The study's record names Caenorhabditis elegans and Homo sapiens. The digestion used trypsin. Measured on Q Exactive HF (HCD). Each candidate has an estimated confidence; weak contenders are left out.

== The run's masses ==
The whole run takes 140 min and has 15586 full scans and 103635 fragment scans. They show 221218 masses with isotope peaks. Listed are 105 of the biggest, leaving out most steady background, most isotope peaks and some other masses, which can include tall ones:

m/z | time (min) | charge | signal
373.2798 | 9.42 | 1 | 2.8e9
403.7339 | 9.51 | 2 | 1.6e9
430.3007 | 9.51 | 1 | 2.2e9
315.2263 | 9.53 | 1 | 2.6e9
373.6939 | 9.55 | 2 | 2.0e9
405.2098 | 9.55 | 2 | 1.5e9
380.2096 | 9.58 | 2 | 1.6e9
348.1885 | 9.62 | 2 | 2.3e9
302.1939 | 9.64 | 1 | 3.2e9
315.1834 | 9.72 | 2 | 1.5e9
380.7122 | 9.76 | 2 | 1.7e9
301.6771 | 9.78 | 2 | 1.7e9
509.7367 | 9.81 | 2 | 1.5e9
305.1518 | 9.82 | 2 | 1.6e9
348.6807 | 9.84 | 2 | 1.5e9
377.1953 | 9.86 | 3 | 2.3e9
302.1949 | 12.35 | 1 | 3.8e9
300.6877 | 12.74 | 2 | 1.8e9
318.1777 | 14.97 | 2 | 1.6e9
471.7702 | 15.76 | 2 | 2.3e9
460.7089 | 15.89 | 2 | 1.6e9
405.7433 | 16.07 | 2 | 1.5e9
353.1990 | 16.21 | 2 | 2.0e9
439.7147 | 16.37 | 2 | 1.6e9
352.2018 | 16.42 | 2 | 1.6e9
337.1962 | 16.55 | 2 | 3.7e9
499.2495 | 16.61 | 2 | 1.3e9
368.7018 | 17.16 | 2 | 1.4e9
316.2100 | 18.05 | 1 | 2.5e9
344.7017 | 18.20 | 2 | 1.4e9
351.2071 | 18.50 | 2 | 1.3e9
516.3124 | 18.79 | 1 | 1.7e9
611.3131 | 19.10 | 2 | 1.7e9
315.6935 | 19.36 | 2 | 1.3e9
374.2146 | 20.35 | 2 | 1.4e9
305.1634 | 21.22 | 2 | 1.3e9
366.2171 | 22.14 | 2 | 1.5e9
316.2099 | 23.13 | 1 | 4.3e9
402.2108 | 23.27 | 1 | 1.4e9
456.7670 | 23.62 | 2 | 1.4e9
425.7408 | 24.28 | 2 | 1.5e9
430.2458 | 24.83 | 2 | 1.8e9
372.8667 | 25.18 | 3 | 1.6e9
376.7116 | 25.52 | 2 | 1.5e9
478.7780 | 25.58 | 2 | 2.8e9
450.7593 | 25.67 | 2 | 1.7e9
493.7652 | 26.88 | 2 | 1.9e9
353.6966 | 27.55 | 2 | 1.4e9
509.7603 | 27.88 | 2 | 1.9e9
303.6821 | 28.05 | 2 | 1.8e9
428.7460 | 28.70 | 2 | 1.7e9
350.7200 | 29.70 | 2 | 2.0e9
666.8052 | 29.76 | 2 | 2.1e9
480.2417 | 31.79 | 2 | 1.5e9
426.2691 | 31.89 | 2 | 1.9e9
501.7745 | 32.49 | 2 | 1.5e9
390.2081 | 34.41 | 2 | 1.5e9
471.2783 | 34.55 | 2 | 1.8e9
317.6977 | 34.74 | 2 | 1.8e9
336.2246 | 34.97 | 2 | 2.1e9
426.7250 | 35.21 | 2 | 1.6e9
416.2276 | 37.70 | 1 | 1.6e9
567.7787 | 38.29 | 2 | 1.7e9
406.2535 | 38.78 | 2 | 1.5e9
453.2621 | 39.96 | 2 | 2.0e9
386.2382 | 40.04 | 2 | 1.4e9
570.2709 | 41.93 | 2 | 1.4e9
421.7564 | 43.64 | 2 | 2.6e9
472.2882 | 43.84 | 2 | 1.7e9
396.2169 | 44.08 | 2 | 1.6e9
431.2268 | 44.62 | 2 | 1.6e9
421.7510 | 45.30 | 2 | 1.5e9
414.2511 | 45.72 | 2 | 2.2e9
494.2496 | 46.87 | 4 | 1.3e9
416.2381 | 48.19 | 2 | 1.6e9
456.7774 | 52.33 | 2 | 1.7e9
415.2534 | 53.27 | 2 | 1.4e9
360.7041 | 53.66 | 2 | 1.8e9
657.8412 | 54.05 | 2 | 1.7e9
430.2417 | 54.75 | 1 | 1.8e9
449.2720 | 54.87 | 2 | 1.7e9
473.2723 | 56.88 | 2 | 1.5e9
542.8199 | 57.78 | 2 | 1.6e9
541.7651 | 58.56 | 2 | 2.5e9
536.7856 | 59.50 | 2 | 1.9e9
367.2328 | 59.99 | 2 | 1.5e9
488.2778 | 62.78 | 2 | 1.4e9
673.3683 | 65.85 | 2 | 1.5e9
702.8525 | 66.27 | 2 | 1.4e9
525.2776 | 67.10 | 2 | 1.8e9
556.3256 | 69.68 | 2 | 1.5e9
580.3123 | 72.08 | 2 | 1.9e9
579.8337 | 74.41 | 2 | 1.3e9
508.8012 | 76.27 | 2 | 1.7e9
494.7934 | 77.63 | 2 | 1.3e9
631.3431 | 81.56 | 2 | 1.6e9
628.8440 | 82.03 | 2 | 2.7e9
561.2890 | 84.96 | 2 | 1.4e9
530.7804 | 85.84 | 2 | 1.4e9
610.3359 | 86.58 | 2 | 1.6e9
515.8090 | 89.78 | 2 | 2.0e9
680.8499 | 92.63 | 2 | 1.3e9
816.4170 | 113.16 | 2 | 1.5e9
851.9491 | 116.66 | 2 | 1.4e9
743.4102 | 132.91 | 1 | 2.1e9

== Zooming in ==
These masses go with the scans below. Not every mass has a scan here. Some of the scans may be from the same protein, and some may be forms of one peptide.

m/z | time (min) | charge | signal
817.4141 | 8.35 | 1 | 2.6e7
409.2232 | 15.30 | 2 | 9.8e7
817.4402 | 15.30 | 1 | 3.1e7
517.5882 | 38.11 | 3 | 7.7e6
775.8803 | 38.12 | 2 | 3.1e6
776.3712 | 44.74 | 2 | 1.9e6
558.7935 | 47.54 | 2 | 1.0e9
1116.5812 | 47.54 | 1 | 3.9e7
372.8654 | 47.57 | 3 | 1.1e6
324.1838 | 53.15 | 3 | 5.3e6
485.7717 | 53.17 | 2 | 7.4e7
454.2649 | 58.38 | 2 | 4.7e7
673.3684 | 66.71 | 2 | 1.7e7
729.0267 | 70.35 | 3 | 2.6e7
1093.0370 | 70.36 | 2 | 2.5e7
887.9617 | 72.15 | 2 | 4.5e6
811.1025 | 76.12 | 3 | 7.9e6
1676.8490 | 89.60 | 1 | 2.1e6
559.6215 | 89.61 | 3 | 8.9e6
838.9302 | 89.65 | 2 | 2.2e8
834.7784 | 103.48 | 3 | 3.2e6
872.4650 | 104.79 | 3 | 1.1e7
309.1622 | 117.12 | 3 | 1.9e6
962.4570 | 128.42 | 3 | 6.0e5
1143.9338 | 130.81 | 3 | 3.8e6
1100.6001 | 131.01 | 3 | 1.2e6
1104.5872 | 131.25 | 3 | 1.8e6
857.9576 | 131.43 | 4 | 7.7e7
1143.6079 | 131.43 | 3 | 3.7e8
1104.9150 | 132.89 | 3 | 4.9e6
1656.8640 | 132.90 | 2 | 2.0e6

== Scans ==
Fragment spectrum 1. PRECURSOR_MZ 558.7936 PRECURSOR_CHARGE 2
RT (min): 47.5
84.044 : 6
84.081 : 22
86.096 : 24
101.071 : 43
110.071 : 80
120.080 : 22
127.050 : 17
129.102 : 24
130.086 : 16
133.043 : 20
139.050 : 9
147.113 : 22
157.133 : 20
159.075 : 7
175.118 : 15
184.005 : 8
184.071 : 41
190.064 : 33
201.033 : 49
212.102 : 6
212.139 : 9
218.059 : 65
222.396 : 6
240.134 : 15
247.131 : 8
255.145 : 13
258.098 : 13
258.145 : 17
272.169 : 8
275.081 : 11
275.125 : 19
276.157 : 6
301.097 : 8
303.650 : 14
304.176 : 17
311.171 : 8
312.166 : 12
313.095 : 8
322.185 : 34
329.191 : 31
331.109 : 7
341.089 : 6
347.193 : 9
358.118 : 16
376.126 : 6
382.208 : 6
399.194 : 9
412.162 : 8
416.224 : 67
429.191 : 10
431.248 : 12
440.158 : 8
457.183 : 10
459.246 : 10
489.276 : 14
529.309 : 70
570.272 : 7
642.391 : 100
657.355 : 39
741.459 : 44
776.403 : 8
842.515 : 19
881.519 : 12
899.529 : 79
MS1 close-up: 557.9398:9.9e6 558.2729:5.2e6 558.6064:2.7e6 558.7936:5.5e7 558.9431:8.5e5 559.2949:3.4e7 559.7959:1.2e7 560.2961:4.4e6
Suggested sequence: GC(cam)GTVLLSGPR 99%
From: Large ribosomal subunit protein eL18 (RPL18, Q07020, Homo sapiens)
Assigned peaks: 175.118 -> y1, 272.169 -> y2, 329.191 -> y3, 416.224 -> y4, 529.309 -> y5, 642.391 -> y6, 741.459 -> y7, 842.515 -> y8, 899.529 -> y9, 218.059 -> b2, 275.081 -> b3, 376.126 -> b4, 255.145 -> y2-NH3, 312.166 -> y3-NH3, 399.194 -> y4-NH3, 881.519 -> y9-H2O, 358.118 -> b4-H2O, 457.183 -> b5-H2O, 570.272 -> b6-H2O, 190.064 -> a2, 159.075 -> GT internal, 240.134 -> GTV-H2O internal, 258.145 -> GTV internal, 86.096 -> Imm-L/I, 133.043 -> Imm-C(cam)

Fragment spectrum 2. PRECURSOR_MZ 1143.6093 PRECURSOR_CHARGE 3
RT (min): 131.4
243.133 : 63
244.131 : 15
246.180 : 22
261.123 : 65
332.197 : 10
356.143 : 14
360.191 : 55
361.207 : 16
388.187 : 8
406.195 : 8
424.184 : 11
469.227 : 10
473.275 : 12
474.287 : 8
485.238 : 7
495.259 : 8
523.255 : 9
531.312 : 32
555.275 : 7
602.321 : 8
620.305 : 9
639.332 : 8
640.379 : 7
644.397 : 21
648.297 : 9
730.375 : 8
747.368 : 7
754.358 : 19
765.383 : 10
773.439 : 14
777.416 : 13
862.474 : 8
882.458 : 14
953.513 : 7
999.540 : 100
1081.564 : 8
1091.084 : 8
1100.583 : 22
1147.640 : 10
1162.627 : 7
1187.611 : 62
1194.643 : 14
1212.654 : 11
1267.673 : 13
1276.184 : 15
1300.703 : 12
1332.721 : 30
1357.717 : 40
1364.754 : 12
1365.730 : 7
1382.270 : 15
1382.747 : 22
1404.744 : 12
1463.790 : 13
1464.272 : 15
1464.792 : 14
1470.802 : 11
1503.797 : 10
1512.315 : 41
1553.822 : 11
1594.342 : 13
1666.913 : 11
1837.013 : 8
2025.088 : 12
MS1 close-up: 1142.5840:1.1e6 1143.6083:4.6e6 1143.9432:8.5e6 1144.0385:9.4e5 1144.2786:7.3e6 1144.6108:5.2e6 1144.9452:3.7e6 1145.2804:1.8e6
Suggested sequence: EIYPYVIQELRPTLNELGISTPEELGLDKV 99%
From: Cytochrome c oxidase subunit 5A, mitochondrial (COX5A, P20674, Homo sapiens)
Assigned peaks: 246.180 -> y2, 361.207 -> y3, 474.287 -> y4, 531.312 -> y5, 644.397 -> y6, 773.439 -> y7, 999.540 -> y9, 1100.583 -> y10, 1187.611 -> y11, 1300.703 -> y12, 1357.717 -> y13, 1470.802 -> y14, 2025.088 -> y19, 1091.084 -> y20²⁺, 1147.640 -> y21²⁺, 1276.184 -> y23²⁺, 1332.721 -> y24²⁺, 1382.270 -> y25²⁺, 1463.790 -> y26²⁺, 1512.315 -> y27²⁺, 243.133 -> b2, 406.195 -> b3, 765.383 -> b6, 1404.744 -> b11, 1267.673 -> y23-NH3²⁺, 1503.797 -> y27-NH3²⁺, 388.187 -> b3-H2O, 485.238 -> b4-H2O, 648.297 -> b5-H2O, 747.368 -> b6-H2O, 261.123 -> YP internal, 356.143 -> PEE internal, 360.191 -> PYV internal, 424.184 -> YPY internal, 469.227 -> PEEL internal, 473.275 -> PYVI internal, 523.255 -> YPYV internal, 555.275 -> PTLNE internal, 639.332 -> PEELGL internal, 730.375 -> PYVIQE internal

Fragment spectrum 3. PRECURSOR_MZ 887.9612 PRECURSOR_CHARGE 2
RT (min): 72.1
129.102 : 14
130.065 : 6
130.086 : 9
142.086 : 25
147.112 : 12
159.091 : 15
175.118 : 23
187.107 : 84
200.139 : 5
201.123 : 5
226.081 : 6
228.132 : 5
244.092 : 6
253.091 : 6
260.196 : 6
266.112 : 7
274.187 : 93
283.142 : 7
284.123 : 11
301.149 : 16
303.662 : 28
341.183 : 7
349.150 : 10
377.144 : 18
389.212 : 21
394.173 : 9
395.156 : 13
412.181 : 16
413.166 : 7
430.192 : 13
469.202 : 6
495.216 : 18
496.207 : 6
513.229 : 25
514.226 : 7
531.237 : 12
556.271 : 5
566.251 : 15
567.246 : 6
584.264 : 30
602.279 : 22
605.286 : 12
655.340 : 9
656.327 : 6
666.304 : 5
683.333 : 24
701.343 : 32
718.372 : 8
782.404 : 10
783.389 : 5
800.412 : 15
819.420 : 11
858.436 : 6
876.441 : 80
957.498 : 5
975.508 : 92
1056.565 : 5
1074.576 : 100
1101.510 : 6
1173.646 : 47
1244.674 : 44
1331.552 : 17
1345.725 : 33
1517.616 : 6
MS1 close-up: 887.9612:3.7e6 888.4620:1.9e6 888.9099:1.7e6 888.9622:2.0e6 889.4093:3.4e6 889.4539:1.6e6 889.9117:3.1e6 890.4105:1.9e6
Suggested sequence: ENK(cm)TAVVVGTITDDVR 75%
From: Large ribosomal subunit protein eL18 (RPL18, Q07020, Homo sapiens), if the peptide is right
Assigned peaks: 175.118 -> y1, 274.187 -> y2, 389.212 -> y3, 605.286 -> y5, 718.372 -> y6, 819.420 -> y7, 876.441 -> y8, 975.508 -> y9, 1074.576 -> y10, 1173.646 -> y11, 1244.674 -> y12, 1345.725 -> y13, 244.092 -> b2, 430.192 -> b3, 531.237 -> b4, 602.279 -> b5, 701.343 -> b6, 800.412 -> b7, 858.436 -> y8-H2O, 957.498 -> y9-H2O, 1056.565 -> y10-H2O, 226.081 -> b2-H2O, 412.181 -> b3-H2O, 413.166 -> b3-NH3, 513.229 -> b4-H2O, 584.264 -> b5-H2O, 683.333 -> b6-H2O, 782.404 -> b7-H2O, 783.389 -> b7-NH3, 301.149 -> NK(cm) internal

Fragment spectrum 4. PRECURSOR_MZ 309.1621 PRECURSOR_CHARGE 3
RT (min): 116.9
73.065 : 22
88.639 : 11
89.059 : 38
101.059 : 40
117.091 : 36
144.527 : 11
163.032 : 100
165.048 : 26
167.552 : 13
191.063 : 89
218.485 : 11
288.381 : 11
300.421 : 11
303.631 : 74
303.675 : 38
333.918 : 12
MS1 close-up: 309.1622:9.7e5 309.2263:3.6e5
Suggested sequence: unassigned

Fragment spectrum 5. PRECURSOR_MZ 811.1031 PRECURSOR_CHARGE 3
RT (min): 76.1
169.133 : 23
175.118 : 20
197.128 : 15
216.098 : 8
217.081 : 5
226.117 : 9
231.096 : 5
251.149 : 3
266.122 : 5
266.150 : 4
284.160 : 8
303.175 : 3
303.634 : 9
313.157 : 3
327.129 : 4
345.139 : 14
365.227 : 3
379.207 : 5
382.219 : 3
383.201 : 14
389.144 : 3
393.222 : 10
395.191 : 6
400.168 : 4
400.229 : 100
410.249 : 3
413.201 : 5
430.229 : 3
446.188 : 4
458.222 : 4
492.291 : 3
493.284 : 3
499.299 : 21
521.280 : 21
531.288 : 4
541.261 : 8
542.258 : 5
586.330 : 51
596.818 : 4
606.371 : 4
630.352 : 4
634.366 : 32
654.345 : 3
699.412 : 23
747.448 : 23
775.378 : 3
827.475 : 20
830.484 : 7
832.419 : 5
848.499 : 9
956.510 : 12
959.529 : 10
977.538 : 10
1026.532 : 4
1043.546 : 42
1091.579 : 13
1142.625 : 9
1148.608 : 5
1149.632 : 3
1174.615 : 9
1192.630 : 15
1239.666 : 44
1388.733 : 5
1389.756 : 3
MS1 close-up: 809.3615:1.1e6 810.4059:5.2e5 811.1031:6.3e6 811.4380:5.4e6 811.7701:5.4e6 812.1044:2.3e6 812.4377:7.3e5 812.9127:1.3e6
Suggested sequence: AAIHQILTENTPVSEQLSVPQR 99%
From: Tudor and KH domain-containing protein (TDRKH, Q9Y2W6, Homo sapiens)
Assigned peaks: 175.118 -> y1, 303.175 -> y2, 400.229 -> y3, 499.299 -> y4, 586.330 -> y5, 699.412 -> y6, 827.475 -> y7, 956.510 -> y8, 1043.546 -> y9, 1142.625 -> y10, 1239.666 -> y11, 393.222 -> b4, 521.280 -> b5, 634.366 -> b6, 747.448 -> b7, 848.499 -> b8, 977.538 -> b9, 1091.579 -> b10, 1192.630 -> b11, 596.818 -> b11²⁺, 1388.733 -> b13, 382.219 -> y3-H2O, 383.201 -> y3-NH3, 1026.532 -> y9-NH3, 365.227 -> b7-H2O²⁺, 830.484 -> b8-H2O, 959.529 -> b9-H2O, 1174.615 -> b11-H2O, 493.284 -> a5, 606.371 -> a6, 169.133 -> PV-CO internal, 197.128 -> PV internal, 216.098 -> NT internal, 217.081 -> SE internal, 226.117 -> PQ internal, 231.096 -> TE internal, 251.149 -> IH internal, 266.122 -> HQ internal, 266.150 -> PVS-H2O internal, 284.160 -> PVS internal, 327.129 -> TEN-H2O internal, 345.139 -> TEN internal, 379.207 -> IHQ internal, 413.201 -> PVSE internal, 446.188 -> TENT internal, 458.222 -> LTEN internal, 492.291 -> IHQI internal, 541.261 -> PVSEQ internal, 654.345 -> PVSEQL internal

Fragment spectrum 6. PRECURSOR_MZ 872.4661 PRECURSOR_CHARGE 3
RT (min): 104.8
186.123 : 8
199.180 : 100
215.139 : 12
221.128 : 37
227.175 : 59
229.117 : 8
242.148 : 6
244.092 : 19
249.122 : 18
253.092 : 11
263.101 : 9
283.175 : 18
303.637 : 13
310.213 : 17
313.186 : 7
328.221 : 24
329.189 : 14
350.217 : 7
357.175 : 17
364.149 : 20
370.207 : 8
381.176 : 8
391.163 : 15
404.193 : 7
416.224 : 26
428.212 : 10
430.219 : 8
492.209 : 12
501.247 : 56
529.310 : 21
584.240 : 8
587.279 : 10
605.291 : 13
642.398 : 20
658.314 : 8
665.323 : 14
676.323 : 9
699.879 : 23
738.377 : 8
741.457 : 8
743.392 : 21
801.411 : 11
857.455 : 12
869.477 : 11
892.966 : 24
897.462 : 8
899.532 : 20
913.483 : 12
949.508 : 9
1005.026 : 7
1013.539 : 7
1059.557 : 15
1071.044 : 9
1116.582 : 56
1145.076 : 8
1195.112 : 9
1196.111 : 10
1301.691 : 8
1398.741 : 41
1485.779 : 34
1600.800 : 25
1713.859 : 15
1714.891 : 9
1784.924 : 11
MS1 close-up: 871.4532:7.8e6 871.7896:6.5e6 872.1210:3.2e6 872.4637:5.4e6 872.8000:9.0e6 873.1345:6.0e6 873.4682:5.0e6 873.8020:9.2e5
Against scan 1, this peptide measures about 1498.80 Da heavier. The peaks in common include that scan's y3, y4, y5, y6, y7 and y9.
Suggested sequence: ILTFDQLALDSPK(cam)GC(cam)GTVLLSGPR 90%
From: Large ribosomal subunit protein eL18 (RPL18, Q07020, Homo sapiens)
Assigned peaks: 329.189 -> y3, 416.224 -> y4, 529.310 -> y5, 642.398 -> y6, 741.457 -> y7, 899.532 -> y9, 1059.557 -> y10, 1116.582 -> y11, 1301.691 -> y12, 1398.741 -> y13, 699.879 -> y13²⁺, 1485.779 -> y14, 743.392 -> y14²⁺, 1600.800 -> y15, 857.455 -> y16²⁺, 1784.924 -> y17, 892.966 -> y17²⁺, 949.508 -> y18²⁺, 1013.539 -> y19²⁺, 1071.044 -> y20²⁺, 1195.112 -> y22²⁺, 227.175 -> b2, 328.221 -> b3, 313.186 -> y6-NH3²⁺, 1005.026 -> y19-NH3²⁺, 310.213 -> b3-H2O, 199.180 -> a2, 215.139 -> LT internal, 221.128 -> TF-CO internal, 229.117 -> LD internal, 242.148 -> QL internal, 244.092 -> DQ internal, 249.122 -> TF internal, 263.101 -> FD internal, 283.175 -> PK(cam) internal, 357.175 -> DQL internal, 364.149 -> TFD internal, 370.207 -> SPK(cam) internal, 391.163 -> FDQ internal, 428.212 -> DQLA internal, 492.209 -> TFDQ internal

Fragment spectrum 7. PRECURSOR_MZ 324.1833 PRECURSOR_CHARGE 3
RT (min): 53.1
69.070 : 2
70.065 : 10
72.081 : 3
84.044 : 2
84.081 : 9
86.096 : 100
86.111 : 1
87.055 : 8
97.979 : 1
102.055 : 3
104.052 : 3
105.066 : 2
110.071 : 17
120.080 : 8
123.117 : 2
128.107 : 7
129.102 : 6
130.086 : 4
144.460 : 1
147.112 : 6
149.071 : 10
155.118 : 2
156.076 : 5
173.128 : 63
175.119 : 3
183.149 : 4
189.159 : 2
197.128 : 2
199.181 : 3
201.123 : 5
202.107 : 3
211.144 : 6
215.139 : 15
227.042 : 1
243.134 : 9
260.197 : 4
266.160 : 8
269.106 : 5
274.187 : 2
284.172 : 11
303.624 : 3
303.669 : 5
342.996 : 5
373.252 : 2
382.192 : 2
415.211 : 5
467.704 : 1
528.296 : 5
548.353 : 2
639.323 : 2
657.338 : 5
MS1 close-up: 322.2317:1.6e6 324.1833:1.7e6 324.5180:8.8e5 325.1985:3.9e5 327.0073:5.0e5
Suggested sequence: SILEIMHK 99%
From: Insulin-like growth factor 2 mRNA-binding protein 3 (IGF2BP3, O00425, Homo sapiens)
Assigned peaks: 147.112 -> y1, 284.172 -> y2, 415.211 -> y3, 528.296 -> y4, 657.338 -> y5, 201.123 -> b2, 129.102 -> y1-H2O, 130.086 -> y1-NH3, 266.160 -> y2-H2O, 639.323 -> y5-H2O, 173.128 -> a2, 215.139 -> LE-CO internal, 243.134 -> LE internal, 269.106 -> MH internal, 382.192 -> IMH internal, 84.044 -> Imm-E-H2O, 84.081 -> Imm-K-NH3, 86.096 -> Imm-L/I, 102.055 -> Imm-E, 104.052 -> Imm-M, 110.071 -> Imm-H

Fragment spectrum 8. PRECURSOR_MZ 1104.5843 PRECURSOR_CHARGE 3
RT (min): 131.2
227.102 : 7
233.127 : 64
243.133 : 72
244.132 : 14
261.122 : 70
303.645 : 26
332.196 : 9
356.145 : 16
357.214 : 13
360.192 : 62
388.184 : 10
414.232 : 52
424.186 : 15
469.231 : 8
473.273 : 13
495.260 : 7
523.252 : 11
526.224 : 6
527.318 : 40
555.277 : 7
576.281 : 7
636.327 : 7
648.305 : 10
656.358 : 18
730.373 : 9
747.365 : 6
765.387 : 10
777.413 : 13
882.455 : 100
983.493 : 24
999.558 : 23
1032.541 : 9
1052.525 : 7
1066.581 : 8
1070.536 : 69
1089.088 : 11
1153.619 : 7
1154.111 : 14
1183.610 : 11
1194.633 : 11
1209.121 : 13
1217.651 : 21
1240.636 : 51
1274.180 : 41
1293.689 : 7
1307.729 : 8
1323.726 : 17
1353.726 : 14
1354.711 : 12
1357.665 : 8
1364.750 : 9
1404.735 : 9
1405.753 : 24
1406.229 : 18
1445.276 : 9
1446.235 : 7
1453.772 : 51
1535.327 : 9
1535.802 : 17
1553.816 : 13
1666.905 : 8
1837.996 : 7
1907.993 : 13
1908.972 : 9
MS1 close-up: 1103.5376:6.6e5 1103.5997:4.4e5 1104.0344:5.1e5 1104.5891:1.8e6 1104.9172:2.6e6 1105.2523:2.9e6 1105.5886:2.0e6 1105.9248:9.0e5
Compared with scan 2, the neutral mass is about 117.08 Da lighter. Shared peaks include that scan's b2, b6 and b11. Moved by the same mass: scan 2's y3 to 244.132 (y2 here), y4 to 357.214 (y3 here), y5 to 414.232 (y4 here), y6 to 527.318 (y5 here), y7 to 656.358 (y6 here).
Suggested sequence: EIYPYVIQELRPTLNELGISTPEELGLD(-h2o)K 90%
From: Cytochrome c oxidase subunit 5A, mitochondrial (COX5A, P20674, Homo sapiens)
Assigned peaks: 244.132 -> y2, 357.214 -> y3, 414.232 -> y4, 527.318 -> y5, 656.358 -> y6, 882.455 -> y8, 983.493 -> y9, 1070.536 -> y10, 1183.610 -> y11, 1240.636 -> y12, 1353.726 -> y13, 1907.993 -> y18, 1032.541 -> y19²⁺, 1089.088 -> y20²⁺, 1153.619 -> y21²⁺, 1217.651 -> y22²⁺, 1274.180 -> y23²⁺, 1323.726 -> y24²⁺, 1453.772 -> y26²⁺, 1535.327 -> y27²⁺, 243.133 -> b2, 765.387 -> b6, 1404.735 -> b11, 227.102 -> y2-NH3, 1052.525 -> y10-H2O, 1209.121 -> y22-NH3²⁺, 1445.276 -> y26-NH3²⁺, 388.184 -> b3-H2O, 648.305 -> b5-H2O, 747.365 -> b6-H2O, 233.127 -> YP-CO internal, 261.122 -> YP internal, 356.145 -> PEE internal, 360.192 -> PYV internal, 424.186 -> YPY internal, 469.231 -> PEEL internal, 473.273 -> PYVI internal, 523.252 -> YPYV internal, 555.277 -> PTLNE internal, 730.373 -> PYVIQE internal, 1154.111 -> y21²⁺ isotope

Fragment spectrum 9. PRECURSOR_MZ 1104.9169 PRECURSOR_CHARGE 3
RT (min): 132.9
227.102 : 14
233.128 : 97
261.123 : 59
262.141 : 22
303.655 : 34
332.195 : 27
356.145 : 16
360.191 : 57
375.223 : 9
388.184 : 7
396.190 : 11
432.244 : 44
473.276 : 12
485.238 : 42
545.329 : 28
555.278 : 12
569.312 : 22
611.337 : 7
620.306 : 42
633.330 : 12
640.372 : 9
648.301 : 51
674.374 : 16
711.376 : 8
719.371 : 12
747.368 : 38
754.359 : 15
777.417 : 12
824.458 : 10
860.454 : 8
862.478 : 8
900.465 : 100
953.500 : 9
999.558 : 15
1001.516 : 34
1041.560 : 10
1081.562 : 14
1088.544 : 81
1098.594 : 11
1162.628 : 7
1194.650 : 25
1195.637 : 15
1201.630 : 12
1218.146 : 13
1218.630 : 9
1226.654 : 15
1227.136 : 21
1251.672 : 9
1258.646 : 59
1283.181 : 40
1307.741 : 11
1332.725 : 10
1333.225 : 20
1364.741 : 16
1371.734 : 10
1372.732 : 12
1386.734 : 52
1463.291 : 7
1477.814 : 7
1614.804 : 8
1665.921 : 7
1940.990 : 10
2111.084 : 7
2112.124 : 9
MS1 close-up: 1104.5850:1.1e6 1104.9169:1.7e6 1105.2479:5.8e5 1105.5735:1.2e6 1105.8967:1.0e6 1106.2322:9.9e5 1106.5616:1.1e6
Suggested sequence: no confident match

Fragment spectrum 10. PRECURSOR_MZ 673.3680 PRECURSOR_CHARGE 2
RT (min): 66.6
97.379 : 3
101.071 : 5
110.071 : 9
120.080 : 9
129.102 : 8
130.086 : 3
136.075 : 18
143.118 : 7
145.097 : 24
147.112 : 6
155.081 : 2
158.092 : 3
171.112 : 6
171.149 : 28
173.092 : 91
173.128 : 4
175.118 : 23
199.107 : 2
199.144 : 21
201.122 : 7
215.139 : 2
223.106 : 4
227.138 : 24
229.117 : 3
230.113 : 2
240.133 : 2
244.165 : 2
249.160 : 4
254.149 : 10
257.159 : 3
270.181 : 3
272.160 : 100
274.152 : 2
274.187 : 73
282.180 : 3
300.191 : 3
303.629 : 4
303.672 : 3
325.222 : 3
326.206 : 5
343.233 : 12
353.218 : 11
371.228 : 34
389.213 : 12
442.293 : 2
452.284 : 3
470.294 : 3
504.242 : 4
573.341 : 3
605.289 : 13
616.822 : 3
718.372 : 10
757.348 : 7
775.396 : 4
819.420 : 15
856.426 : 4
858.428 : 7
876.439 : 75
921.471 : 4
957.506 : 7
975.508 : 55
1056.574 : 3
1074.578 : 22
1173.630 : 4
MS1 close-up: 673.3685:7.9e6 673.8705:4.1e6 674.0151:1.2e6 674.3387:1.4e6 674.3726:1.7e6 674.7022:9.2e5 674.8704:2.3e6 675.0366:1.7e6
Suggested sequence: TAVVVGTITDDVR 99%
From: Large ribosomal subunit protein eL18 (RPL18, Q07020, Homo sapiens)
Assigned peaks: 175.118 -> y1, 274.187 -> y2, 389.213 -> y3, 504.242 -> y4, 605.289 -> y5, 718.372 -> y6, 819.420 -> y7, 876.439 -> y8, 975.508 -> y9, 1074.578 -> y10, 173.092 -> b2, 272.160 -> b3, 371.228 -> b4, 470.294 -> b5, 158.092 -> y1-NH3, 257.159 -> y2-NH3, 858.428 -> y8-H2O, 957.506 -> y9-H2O, 1056.574 -> y10-H2O, 155.081 -> b2-H2O, 254.149 -> b3-H2O, 353.218 -> b4-H2O, 452.284 -> b5-H2O, 145.097 -> a2, 244.165 -> a3, 343.233 -> a4, 143.118 -> AV-CO internal, 171.112 -> AV internal, 171.149 -> VV-CO internal, 199.144 -> VV internal, 215.139 -> TI internal, 270.181 -> AVV internal

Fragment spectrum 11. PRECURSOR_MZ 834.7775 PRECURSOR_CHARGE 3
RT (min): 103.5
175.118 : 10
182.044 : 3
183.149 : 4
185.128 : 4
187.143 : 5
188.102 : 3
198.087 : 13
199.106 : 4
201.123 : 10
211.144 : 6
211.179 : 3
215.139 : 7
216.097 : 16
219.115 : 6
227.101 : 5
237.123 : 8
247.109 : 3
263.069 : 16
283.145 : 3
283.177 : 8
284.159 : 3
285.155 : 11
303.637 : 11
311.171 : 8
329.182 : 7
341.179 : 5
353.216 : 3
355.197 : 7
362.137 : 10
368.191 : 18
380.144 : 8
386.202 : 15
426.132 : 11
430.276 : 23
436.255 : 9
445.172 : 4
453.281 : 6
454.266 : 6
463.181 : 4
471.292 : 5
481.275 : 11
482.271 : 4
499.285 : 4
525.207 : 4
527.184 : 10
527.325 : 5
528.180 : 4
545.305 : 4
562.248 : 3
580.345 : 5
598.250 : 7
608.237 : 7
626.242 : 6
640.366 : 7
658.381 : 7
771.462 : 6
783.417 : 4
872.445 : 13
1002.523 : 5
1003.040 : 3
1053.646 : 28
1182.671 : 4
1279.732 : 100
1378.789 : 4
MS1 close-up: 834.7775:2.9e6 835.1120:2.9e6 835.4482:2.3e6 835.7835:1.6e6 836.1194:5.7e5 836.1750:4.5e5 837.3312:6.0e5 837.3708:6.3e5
Suggested sequence: GINTLVTYDM(ox)VPEPK(cam)IIDAALR 75%
From: Cytochrome c oxidase subunit 5A, mitochondrial (COX5A, P20674, Homo sapiens), if the peptide is right
Assigned peaks: 175.118 -> y1, 430.276 -> y4, 545.305 -> y5, 658.381 -> y6, 771.462 -> y7, 1053.646 -> y9, 527.325 -> y9²⁺, 1182.671 -> y10, 1279.732 -> y11, 640.366 -> y11²⁺, 1378.789 -> y12, 1002.523 -> y17²⁺, 285.155 -> b3, 386.202 -> b4, 499.285 -> b5, 368.191 -> b4-H2O, 481.275 -> b5-H2O, 580.345 -> b6-H2O, 471.292 -> a5, 185.128 -> AL internal, 187.143 -> TL-CO internal, 188.102 -> NT-CO internal, 198.087 -> NT-H2O internal, 199.106 -> PE-CO internal, 201.123 -> VT internal, 215.139 -> TL internal, 216.097 -> NT internal, 219.115 -> M(ox)V-CO internal, 227.101 -> PE internal, 247.109 -> M(ox)V internal, 263.069 -> DM(ox) internal, 283.177 -> PK(cam) internal, 311.171 -> INT-H2O internal, 329.182 -> INT internal, 362.137 -> DM(ox)V internal, 380.144 -> TYD internal, 426.132 -> YDM(ox) internal

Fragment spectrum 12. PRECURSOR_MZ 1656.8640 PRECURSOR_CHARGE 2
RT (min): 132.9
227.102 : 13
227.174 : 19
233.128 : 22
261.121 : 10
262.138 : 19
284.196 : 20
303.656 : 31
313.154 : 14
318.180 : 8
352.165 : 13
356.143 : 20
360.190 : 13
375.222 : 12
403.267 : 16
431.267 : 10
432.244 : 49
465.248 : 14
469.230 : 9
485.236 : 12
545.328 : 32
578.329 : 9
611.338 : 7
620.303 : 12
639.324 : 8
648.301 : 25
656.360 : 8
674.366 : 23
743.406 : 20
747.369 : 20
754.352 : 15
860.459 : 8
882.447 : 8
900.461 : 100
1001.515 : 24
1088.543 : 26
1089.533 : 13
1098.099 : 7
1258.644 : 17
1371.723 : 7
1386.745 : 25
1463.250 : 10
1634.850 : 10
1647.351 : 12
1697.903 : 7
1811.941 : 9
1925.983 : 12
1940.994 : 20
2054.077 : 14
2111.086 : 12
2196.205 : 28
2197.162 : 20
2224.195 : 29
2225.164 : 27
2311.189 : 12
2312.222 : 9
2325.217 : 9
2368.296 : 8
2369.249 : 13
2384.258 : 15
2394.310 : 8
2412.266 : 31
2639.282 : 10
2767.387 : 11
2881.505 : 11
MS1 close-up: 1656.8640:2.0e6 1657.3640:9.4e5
Suggested sequence: EIYPYVIQELRPTLN(-nh3)ELGISTPEELGLDK 35%
From: Cytochrome c oxidase subunit 5A, mitochondrial (COX5A, P20674, Homo sapiens), if the peptide is right
Assigned peaks: 262.138 -> y2, 375.222 -> y3, 432.244 -> y4, 545.328 -> y5, 674.366 -> y6, 900.461 -> y8, 1001.515 -> y9, 1088.543 -> y10, 1258.644 -> y12, 1371.723 -> y13, 1811.941 -> y17, 2225.164 -> b19, 2312.222 -> b20, 2881.505 -> b25, 656.360 -> y6-H2O, 882.447 -> y8-H2O, 485.236 -> b4-H2O, 648.301 -> b5-H2O, 747.369 -> b6-H2O, 860.459 -> b7-H2O, 1386.745 -> b11-H2O, 1697.903 -> b14-H2O, 227.102 -> PE internal, 233.128 -> YP-CO internal, 261.121 -> YP internal, 284.196 -> LGI internal, 356.143 -> PEE internal, 360.190 -> PYV internal, 469.230 -> PEEL internal

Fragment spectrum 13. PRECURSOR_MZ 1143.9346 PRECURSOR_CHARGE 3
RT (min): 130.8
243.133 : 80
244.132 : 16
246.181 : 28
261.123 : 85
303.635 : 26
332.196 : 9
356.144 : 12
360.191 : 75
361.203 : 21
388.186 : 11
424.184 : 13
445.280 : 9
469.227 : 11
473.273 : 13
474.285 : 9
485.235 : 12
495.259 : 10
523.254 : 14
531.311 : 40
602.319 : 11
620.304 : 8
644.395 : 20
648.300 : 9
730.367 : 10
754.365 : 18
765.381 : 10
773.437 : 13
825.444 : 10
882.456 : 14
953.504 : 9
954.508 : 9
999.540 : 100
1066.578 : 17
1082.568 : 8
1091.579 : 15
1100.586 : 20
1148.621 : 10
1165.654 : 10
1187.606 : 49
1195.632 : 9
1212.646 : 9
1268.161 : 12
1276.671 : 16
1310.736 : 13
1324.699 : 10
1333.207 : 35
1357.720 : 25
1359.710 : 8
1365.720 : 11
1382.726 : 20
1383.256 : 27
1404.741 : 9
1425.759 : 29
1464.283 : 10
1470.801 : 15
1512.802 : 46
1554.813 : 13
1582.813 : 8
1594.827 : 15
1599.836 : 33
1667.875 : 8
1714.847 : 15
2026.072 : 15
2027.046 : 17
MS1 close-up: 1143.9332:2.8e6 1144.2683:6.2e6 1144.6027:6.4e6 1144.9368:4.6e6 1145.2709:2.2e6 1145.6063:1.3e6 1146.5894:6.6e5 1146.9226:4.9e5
Relative to scan 2, the neutral mass is about 0.98 Da heavier. The peaks in common include that scan's y5, y6, y7, y9, y10, y11, y13 and y14. Moved by the same mass, divided by the ion's charge: scan 2's y19 to 2026.072, y20²⁺ to 1091.579, y23²⁺ to 1276.671, y24²⁺ to 1333.207, y26²⁺ to 1464.283.
Suggested sequence: EIYPYVIQELRPTLN(deam)ELGISTPEELGLDKV 90%
From: Cytochrome c oxidase subunit 5A, mitochondrial (COX5A, P20674, Homo sapiens)
Assigned peaks: 246.181 -> y2, 361.203 -> y3, 474.285 -> y4, 531.311 -> y5, 644.395 -> y6, 773.437 -> y7, 999.540 -> y9, 1100.586 -> y10, 1187.606 -> y11, 1357.720 -> y13, 1470.801 -> y14, 1599.836 -> y15, 1714.847 -> y16, 2026.072 -> y19, 1091.579 -> y20²⁺, 1212.646 -> y22²⁺, 1276.671 -> y23²⁺, 1333.207 -> y24²⁺, 1382.726 -> y25²⁺, 1464.283 -> y26²⁺, 1512.802 -> y27²⁺, 243.133 -> b2, 765.381 -> b6, 1404.741 -> b11, 1082.568 -> y10-H2O, 1582.813 -> y15-NH3, 1268.161 -> y23-NH3²⁺, 1324.699 -> y24-NH3²⁺, 388.186 -> b3-H2O, 485.235 -> b4-H2O, 648.300 -> b5-H2O, 261.123 -> YP internal, 356.144 -> PEE internal, 360.191 -> PYV internal, 424.184 -> YPY internal, 469.227 -> PEEL internal, 473.273 -> PYVI internal, 523.254 -> YPYV internal

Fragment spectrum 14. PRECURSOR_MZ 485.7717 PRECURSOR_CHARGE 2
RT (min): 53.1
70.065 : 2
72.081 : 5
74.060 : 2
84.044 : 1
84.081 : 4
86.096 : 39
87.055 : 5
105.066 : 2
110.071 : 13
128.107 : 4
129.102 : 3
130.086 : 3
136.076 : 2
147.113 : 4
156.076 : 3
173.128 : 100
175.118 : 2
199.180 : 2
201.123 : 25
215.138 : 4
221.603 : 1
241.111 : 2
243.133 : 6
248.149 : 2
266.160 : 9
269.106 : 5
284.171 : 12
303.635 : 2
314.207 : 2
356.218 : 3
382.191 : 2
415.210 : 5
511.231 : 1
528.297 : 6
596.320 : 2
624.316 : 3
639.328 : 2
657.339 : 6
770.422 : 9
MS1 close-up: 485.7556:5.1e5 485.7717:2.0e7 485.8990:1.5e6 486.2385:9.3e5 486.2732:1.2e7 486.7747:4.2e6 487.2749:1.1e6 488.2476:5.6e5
Same neutral mass as scan 7, at another charge and at about the same time. The peaks in common include scan 7's b2, y1, y2, y3, y4 and y5.
Suggested sequence: SILEIMHK 99%
From: Insulin-like growth factor 2 mRNA-binding protein 3 (IGF2BP3, O00425, Homo sapiens)
Assigned peaks: 147.113 -> y1, 284.171 -> y2, 415.210 -> y3, 528.297 -> y4, 657.339 -> y5, 770.422 -> y6, 201.123 -> b2, 314.207 -> b3, 129.102 -> y1-H2O, 130.086 -> y1-NH3, 266.160 -> y2-H2O, 639.328 -> y5-H2O, 173.128 -> a2, 215.138 -> LE-CO internal, 241.111 -> MH-CO internal, 243.133 -> LE internal, 269.106 -> MH internal, 356.218 -> ILE internal, 382.191 -> IMH internal, 511.231 -> EIMH internal, 84.044 -> Imm-E-H2O, 84.081 -> Imm-K-NH3, 86.096 -> Imm-L/I, 110.071 -> Imm-H

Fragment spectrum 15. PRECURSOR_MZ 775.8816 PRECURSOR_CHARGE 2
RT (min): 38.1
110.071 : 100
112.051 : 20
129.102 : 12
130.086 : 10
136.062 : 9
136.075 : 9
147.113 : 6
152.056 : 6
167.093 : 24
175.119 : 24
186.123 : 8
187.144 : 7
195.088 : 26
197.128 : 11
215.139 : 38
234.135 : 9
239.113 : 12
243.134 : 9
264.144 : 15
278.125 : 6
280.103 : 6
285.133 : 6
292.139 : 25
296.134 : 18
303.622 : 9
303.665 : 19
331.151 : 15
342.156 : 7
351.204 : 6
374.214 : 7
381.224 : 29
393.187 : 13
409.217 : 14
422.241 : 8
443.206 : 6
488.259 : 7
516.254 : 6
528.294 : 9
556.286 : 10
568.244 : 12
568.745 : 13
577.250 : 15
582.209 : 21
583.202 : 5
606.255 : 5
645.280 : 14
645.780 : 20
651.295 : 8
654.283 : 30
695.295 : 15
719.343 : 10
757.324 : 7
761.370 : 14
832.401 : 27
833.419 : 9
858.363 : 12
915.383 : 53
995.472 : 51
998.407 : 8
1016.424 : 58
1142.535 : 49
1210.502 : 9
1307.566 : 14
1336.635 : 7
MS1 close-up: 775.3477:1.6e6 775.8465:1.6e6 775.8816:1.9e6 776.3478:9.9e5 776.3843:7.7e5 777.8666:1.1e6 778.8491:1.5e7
Suggested sequence: ITGHFYAC(cam)QVAQR 99%
From: Insulin-like growth factor 2 mRNA-binding protein 3 (IGF2BP3, O00425, Homo sapiens)
Assigned peaks: 175.119 -> y1, 374.214 -> y3, 761.370 -> y6, 832.401 -> y7, 995.472 -> y8, 1142.535 -> y9, 1336.635 -> y11, 215.139 -> b2, 409.217 -> b4, 556.286 -> b5, 719.343 -> b6, 197.128 -> b2-H2O, 187.144 -> a2, 381.224 -> a4, 528.294 -> a5, 278.125 -> TGH-H2O internal, 296.134 -> TGH internal, 342.156 -> GHF internal, 443.206 -> TGHF internal, 110.071 -> Imm-H, 136.075 -> Imm-Y

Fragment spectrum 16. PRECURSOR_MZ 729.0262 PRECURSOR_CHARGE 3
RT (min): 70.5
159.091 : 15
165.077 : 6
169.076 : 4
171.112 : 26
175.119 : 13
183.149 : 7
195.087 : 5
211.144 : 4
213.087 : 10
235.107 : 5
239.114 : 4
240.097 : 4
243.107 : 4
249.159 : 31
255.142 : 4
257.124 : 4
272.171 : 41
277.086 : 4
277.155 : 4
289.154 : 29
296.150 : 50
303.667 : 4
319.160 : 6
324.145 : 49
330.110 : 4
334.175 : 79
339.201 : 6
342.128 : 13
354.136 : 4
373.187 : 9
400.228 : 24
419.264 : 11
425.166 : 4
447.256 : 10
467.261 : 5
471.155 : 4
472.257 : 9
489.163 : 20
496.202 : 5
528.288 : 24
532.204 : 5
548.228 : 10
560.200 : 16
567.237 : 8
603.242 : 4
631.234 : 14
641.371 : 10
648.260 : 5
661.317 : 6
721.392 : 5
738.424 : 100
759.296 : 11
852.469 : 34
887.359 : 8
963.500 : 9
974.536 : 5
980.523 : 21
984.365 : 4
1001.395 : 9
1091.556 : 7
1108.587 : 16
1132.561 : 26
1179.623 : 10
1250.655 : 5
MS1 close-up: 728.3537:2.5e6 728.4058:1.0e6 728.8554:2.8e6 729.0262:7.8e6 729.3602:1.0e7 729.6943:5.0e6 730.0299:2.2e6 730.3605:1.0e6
Suggested sequence: VAYIPDEM(ox)AAQQNPLQQPR 99%
From: Insulin-like growth factor 2 mRNA-binding protein 3 (IGF2BP3, O00425, Homo sapiens)
Assigned peaks: 175.119 -> y1, 272.171 -> y2, 400.228 -> y3, 528.288 -> y4, 641.371 -> y5, 738.424 -> y6, 852.469 -> y7, 980.523 -> y8, 1108.587 -> y9, 1179.623 -> y10, 1250.655 -> y11, 171.112 -> b2, 334.175 -> b3, 447.256 -> b4, 255.142 -> y2-NH3, 721.392 -> y6-NH3, 963.500 -> y8-NH3, 1091.556 -> y9-NH3, 419.264 -> a4, 183.149 -> IP-CO internal, 211.144 -> IP internal, 213.087 -> PD internal, 235.107 -> AY internal, 243.107 -> QN internal, 249.159 -> YI-CO internal, 257.124 -> QQ internal, 277.086 -> EM(ox) internal, 277.155 -> YI internal, 339.201 -> PLQ internal, 342.128 -> PDE internal, 467.261 -> PLQQ internal, 489.163 -> PDEM(ox) internal, 560.200 -> PDEM(ox)A internal, 631.234 -> PDEM(ox)AA internal

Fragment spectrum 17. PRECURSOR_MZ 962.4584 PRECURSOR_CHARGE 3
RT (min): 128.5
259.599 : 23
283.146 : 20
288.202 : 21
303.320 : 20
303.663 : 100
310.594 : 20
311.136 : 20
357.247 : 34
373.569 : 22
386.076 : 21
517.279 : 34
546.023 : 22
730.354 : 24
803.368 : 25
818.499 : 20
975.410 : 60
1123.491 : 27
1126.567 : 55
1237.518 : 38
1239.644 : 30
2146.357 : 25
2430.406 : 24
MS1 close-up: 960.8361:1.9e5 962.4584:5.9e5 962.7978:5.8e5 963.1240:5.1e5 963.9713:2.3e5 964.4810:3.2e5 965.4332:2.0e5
Suggested sequence: VLGTLENGNLDLYFVDFGDNGDC(cam)PLK 90%
From: Tudor and KH domain-containing protein (TDRKH, Q9Y2W6, Homo sapiens)
Assigned peaks: 357.247 -> y3, 517.279 -> y4, 803.368 -> y7, 975.410 -> y9, 1237.518 -> y11, 1126.567 -> b11, 1239.644 -> b12, 311.136 -> YF internal

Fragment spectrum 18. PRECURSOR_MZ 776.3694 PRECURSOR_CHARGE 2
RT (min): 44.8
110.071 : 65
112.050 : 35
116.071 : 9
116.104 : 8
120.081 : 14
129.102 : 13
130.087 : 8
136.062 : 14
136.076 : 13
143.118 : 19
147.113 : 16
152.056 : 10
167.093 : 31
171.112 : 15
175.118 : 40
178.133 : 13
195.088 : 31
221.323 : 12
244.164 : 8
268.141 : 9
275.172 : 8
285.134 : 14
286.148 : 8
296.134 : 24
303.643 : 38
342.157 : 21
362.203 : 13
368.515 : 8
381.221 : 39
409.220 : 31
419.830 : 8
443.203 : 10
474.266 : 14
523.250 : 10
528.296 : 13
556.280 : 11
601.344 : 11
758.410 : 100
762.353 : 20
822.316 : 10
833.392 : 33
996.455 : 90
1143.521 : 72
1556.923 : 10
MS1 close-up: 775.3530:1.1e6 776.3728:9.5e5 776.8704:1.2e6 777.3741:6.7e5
Relative to scan 15, the neutral mass is about 0.98 Da heavier. Recurring here: scan 15's b4, b5 and y1. Moved by the same mass: scan 15's y6 to 762.353, y7 to 833.392, y8 to 996.455, y9 to 1143.521.
Suggested sequence: ITGHFYAC(cam)QVAQ(deam)R 85%; ITGHFYAC(cam)Q(deam)VAQR 10%
The fragments leave the site open.
From: Insulin-like growth factor 2 mRNA-binding protein 3 (IGF2BP3, O00425, Homo sapiens)
Assigned peaks, taking the likeliest candidate: 175.118 -> y1, 474.266 -> y4, 762.353 -> y6, 833.392 -> y7, 996.455 -> y8, 1143.521 -> y9, 409.220 -> b4, 556.280 -> b5, 286.148 -> y2-H2O, 244.164 -> a3, 381.221 -> a4, 143.118 -> VA-CO internal, 167.093 -> GH-CO internal, 171.112 -> VA internal, 195.088 -> GH internal, 285.134 -> HF internal, 296.134 -> TGH internal, 342.157 -> GHF internal, 443.203 -> TGHF internal, 110.071 -> Imm-H, 120.081 -> Imm-F, 136.076 -> Imm-Y

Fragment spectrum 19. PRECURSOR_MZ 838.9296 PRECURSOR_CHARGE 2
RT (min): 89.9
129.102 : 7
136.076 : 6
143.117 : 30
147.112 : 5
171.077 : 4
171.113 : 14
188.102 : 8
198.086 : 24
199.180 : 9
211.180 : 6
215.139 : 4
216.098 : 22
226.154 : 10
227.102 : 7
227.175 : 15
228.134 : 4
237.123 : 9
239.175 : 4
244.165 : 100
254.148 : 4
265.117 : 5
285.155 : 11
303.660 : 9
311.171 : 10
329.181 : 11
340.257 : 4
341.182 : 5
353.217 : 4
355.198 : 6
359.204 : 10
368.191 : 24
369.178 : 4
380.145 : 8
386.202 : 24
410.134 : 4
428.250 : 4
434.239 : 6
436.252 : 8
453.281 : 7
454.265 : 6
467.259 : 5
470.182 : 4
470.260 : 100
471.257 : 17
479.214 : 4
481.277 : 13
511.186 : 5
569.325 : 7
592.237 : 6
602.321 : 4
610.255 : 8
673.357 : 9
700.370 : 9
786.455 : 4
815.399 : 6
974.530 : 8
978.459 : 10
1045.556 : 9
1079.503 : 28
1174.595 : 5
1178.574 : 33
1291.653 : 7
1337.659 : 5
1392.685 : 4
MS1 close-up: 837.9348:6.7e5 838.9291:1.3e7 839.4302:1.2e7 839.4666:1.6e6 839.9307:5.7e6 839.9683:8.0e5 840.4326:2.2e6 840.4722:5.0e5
Suggested sequence: GINTLVTYDMVPEPK 99%
From: Cytochrome c oxidase subunit 5A, mitochondrial (COX5A, P20674, Homo sapiens)
Assigned peaks: 147.112 -> y1, 244.165 -> y2, 470.260 -> y4, 569.325 -> y5, 700.370 -> y6, 815.399 -> y7, 978.459 -> y8, 1079.503 -> y9, 1178.574 -> y10, 1291.653 -> y11, 171.113 -> b2, 285.155 -> b3, 386.202 -> b4, 129.102 -> y1-H2O, 226.154 -> y2-H2O, 355.198 -> y3-H2O, 368.191 -> b4-H2O, 369.178 -> b4-NH3, 481.277 -> b5-H2O, 143.117 -> a2, 188.102 -> NT-CO internal, 198.086 -> NT-H2O internal, 215.139 -> TL internal, 216.098 -> NT internal, 227.102 -> PE internal, 228.134 -> IN internal, 237.123 -> TY-CO internal, 265.117 -> TY internal, 311.171 -> INT-H2O internal, 329.181 -> INT internal, 380.145 -> TYD internal, 410.134 -> YDM internal, 428.250 -> NTLV internal, 479.214 -> VTYD internal, 511.186 -> TYDM internal, 136.076 -> Imm-Y

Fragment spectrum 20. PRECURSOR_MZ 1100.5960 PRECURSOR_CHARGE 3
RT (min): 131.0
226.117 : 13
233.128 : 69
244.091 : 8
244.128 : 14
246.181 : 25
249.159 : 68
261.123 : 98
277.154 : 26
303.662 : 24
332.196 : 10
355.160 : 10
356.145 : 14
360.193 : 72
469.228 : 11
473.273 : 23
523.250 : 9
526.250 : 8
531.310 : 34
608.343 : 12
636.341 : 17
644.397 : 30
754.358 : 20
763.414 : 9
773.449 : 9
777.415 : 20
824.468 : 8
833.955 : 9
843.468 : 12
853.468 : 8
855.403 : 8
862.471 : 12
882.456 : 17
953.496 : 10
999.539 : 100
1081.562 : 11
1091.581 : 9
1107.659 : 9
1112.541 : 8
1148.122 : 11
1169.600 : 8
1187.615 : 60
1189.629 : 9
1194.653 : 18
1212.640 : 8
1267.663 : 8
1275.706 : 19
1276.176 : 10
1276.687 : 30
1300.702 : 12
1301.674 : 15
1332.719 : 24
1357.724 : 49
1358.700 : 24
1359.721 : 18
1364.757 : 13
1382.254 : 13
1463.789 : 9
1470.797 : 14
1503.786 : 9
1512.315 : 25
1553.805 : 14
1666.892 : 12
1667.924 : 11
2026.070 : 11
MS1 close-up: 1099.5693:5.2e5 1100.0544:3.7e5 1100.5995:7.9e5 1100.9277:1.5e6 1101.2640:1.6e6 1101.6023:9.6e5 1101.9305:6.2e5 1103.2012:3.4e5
Relative to scan 2, this peptide measures about 129.04 Da lighter. The peaks in common include that scan's y12, y13, y14, y23²⁺, y24²⁺, y25²⁺, y26²⁺ and y27²⁺. Shifted by that mass: scan 2's b3 to 277.154 (b2 here), b6 to 636.341 (b5 here), b11 to 1275.706 (b10 here).
Suggested sequence: IYPYVIQELRPTLNELGISTPEELGLDKV 99%
From: Cytochrome c oxidase subunit 5A, mitochondrial (COX5A, P20674, Homo sapiens)
Assigned peaks: 246.181 -> y2, 531.310 -> y5, 644.397 -> y6, 773.449 -> y7, 999.539 -> y9, 1187.615 -> y11, 1300.702 -> y12, 1357.724 -> y13, 1470.797 -> y14, 1276.176 -> y23²⁺, 1332.719 -> y24²⁺, 1382.254 -> y25²⁺, 1463.789 -> y26²⁺, 1512.315 -> y27²⁺, 277.154 -> b2, 636.341 -> b5, 1275.706 -> b10, 1169.600 -> y11-H2O, 1267.663 -> y23-NH3²⁺, 1503.786 -> y27-NH3²⁺, 1091.581 -> b19-H2O²⁺, 249.159 -> a2, 608.343 -> a5, 233.128 -> YP-CO internal, 244.091 -> NE internal, 244.128 -> DK internal, 261.123 -> YP internal, 356.145 -> PEE internal, 360.193 -> PYV internal, 469.228 -> PEEL internal, 473.273 -> PYVI internal, 523.250 -> YPYV internal, 526.250 -> PEELG internal, 1276.687 -> y23²⁺ isotope

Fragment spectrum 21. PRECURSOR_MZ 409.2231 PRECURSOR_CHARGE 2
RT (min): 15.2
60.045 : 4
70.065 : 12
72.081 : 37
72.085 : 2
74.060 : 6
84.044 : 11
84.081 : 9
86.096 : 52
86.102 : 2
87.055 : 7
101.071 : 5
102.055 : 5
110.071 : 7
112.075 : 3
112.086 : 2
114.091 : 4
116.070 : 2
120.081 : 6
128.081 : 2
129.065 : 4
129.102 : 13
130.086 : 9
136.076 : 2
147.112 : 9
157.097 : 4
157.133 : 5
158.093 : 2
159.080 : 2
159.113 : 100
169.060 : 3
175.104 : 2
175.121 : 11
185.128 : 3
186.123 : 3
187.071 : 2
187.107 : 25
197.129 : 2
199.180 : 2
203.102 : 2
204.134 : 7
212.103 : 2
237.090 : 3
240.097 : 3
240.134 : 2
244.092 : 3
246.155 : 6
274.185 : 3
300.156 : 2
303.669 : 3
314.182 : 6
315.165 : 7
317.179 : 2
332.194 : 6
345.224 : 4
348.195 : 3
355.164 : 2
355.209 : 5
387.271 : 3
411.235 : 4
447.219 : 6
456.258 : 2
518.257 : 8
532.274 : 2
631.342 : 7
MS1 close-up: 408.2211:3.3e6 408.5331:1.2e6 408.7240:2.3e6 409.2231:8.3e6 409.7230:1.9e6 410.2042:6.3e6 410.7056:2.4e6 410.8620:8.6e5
Suggested sequence: SVLADQGK 99%
From: Bcl-2-associated transcription factor 1 (BCLAF1, Q9NYF8, Homo sapiens)
Assigned peaks: 147.112 -> y1, 204.134 -> y2, 332.194 -> y3, 447.219 -> y4, 518.257 -> y5, 631.342 -> y6, 187.107 -> b2, 129.102 -> y1-H2O, 130.086 -> y1-NH3, 186.123 -> y2-H2O, 314.182 -> y3-H2O, 315.165 -> y3-NH3, 60.045 -> a1, 159.113 -> a2, 157.133 -> LA-CO internal, 185.128 -> LA internal, 187.071 -> AD internal, 244.092 -> DQ internal, 300.156 -> LAD internal, 72.081 -> Imm-V, 84.044 -> Imm-Q-NH3, 84.081 -> Imm-K-NH3, 86.096 -> Imm-L/I, 101.071 -> Imm-Q

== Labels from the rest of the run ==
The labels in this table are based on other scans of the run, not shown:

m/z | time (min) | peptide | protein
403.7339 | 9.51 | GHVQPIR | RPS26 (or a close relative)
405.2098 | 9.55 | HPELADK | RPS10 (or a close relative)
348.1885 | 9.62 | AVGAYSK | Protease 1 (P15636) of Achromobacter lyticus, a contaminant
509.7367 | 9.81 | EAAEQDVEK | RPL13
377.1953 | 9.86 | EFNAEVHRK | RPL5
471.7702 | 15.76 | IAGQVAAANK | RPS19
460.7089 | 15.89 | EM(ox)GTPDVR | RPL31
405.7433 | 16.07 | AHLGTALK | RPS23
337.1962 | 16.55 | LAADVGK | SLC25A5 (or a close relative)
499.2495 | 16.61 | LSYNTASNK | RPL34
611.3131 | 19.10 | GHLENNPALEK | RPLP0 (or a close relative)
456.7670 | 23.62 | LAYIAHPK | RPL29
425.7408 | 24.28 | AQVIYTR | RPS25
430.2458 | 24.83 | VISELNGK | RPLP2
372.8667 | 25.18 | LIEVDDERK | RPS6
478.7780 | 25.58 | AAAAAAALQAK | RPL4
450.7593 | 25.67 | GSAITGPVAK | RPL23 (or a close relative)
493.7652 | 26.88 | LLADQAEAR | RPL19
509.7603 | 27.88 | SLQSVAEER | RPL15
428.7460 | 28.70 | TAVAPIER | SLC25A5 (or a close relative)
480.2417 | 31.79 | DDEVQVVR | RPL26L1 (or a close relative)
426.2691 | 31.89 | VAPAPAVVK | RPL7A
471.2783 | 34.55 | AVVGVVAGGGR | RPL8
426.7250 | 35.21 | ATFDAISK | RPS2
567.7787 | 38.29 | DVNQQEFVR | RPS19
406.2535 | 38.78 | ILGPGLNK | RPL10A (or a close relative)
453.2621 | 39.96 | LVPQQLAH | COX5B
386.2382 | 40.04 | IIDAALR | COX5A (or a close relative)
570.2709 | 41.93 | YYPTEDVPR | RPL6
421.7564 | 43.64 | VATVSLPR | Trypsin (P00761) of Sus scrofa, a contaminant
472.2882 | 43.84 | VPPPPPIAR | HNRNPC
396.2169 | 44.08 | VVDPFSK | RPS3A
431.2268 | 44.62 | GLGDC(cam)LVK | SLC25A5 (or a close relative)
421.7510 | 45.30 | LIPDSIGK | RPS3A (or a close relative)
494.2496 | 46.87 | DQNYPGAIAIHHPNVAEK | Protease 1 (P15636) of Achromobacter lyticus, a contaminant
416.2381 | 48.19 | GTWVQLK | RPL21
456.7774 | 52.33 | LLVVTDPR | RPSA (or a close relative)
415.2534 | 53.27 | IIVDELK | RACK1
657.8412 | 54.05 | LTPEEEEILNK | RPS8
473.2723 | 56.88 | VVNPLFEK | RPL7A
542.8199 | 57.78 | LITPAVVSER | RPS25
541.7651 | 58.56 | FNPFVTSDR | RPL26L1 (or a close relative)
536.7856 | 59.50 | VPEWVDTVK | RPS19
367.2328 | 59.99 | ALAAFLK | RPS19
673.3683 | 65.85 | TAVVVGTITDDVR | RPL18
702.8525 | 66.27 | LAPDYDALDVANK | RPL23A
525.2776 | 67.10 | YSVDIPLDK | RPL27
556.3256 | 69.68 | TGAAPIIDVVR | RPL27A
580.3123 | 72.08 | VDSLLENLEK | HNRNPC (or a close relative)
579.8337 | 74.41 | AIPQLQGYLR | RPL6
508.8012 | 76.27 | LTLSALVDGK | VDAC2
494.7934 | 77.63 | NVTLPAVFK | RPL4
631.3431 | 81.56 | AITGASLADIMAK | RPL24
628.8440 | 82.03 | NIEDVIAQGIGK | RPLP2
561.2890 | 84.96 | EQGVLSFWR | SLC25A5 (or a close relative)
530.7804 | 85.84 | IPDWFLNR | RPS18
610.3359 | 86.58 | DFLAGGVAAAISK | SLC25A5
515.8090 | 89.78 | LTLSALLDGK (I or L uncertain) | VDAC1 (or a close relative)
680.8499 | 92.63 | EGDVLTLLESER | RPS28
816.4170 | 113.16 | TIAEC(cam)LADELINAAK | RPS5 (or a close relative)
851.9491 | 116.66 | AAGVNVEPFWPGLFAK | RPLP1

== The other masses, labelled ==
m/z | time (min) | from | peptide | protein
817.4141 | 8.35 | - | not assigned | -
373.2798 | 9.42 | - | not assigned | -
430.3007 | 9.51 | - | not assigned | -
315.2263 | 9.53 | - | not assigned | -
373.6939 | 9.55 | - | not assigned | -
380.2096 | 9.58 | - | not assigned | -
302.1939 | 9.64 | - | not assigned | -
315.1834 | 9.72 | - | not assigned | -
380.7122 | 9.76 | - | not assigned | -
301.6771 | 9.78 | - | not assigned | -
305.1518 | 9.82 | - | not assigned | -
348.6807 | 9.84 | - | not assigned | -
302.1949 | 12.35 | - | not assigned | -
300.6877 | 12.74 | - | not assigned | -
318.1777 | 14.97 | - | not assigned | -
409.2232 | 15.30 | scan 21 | SVLADQGK | BCLAF1
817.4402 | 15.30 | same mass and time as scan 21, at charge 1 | SVLADQGK | BCLAF1
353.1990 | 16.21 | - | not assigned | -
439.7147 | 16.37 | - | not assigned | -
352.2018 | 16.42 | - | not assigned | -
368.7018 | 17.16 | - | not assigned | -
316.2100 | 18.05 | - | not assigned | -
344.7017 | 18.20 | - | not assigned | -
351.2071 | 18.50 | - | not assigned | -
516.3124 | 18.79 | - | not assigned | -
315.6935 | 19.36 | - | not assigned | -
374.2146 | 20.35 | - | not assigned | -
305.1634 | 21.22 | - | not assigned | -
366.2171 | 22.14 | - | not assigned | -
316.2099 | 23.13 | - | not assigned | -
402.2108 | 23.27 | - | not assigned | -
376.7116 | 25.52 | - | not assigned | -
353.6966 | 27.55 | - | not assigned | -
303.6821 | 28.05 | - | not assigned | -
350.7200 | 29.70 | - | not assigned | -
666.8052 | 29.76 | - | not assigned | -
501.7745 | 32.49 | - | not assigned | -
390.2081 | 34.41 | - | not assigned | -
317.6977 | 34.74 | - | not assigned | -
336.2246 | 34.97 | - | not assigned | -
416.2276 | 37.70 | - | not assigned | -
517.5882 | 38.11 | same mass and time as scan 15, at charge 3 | ITGHFYAC(cam)QVAQR | IGF2BP3
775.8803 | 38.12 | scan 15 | ITGHFYAC(cam)QVAQR | IGF2BP3
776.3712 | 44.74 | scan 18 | ITGHFYAC(cam)QVAQ(deam)R (site uncertain) | IGF2BP3
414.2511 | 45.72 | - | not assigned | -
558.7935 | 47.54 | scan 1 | GC(cam)GTVLLSGPR | RPL18
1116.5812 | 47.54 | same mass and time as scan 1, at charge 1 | GC(cam)GTVLLSGPR | RPL18
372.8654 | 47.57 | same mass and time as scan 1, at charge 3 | GC(cam)GTVLLSGPR | RPL18
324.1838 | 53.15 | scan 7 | SILEIMHK | IGF2BP3
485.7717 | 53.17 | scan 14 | SILEIMHK | IGF2BP3
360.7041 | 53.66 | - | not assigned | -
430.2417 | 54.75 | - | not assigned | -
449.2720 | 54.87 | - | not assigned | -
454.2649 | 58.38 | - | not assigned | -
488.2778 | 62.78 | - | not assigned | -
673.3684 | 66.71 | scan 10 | TAVVVGTITDDVR | RPL18
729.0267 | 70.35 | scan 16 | VAYIPDEM(ox)AAQQNPLQQPR | IGF2BP3
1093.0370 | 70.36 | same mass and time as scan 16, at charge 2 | VAYIPDEM(ox)AAQQNPLQQPR | IGF2BP3
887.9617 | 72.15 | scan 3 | ENK(cm)TAVVVGTITDDVR (uncertain) | RPL18, if the peptide is right
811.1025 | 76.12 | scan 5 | AAIHQILTENTPVSEQLSVPQR | TDRKH
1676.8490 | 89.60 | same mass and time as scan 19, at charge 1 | GINTLVTYDMVPEPK | COX5A
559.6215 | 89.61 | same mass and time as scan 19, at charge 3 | GINTLVTYDMVPEPK | COX5A
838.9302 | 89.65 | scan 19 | GINTLVTYDMVPEPK | COX5A
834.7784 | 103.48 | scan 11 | GINTLVTYDM(ox)VPEPK(cam)IIDAALR (uncertain) | COX5A, if the peptide is right
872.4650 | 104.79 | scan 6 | ILTFDQLALDSPK(cam)GC(cam)GTVLLSGPR | RPL18
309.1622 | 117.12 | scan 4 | not assigned | -
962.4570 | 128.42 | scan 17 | VLGTLENGNLDLYFVDFGDNGDC(cam)PLK | TDRKH
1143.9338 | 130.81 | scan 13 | EIYPYVIQELRPTLN(deam)ELGISTPEELGLDKV | COX5A
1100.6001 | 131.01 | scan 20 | IYPYVIQELRPTLNELGISTPEELGLDKV | COX5A
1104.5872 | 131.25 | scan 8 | EIYPYVIQELRPTLNELGISTPEELGLD(-h2o)K | COX5A
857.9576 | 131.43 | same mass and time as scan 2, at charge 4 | EIYPYVIQELRPTLNELGISTPEELGLDKV | COX5A
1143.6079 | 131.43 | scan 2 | EIYPYVIQELRPTLNELGISTPEELGLDKV | COX5A
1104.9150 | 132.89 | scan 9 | not assigned | -
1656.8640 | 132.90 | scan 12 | EIYPYVIQELRPTLN(-nh3)ELGISTPEELGLDK (only a guess) | COX5A, if the peptide is right
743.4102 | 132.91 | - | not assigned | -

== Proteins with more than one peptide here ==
- Scans 1, 6 and 10: 3 peptides of Large ribosomal subunit protein eL18 (RPL18, Q07020, Homo sapiens). These scans cover residues 79-91 and 120-143 of its 188 residues. Scan 3 may belong here too.
- Scans 2, 8, 13, 19 and 20: 4 peptides of Cytochrome c oxidase subunit 5A, mitochondrial (COX5A, P20674, Homo sapiens). These scans cover residues 73-87 and 121-150 of its 150 residues. Scans 11 and 12 may belong here too.
- Scans 5 and 17: 2 peptides of Tudor and KH domain-containing protein (TDRKH, Q9Y2W6, Homo sapiens). These scans cover residues 113-134 and 375-400 of its 561 residues.
- Scans 7, 14, 15, 16 and 18: 3 peptides of Insulin-like growth factor 2 mRNA-binding protein 3 (IGF2BP3, O00425, Homo sapiens). These scans cover residues 151-169, 259-266 and 539-551 of its 579 residues.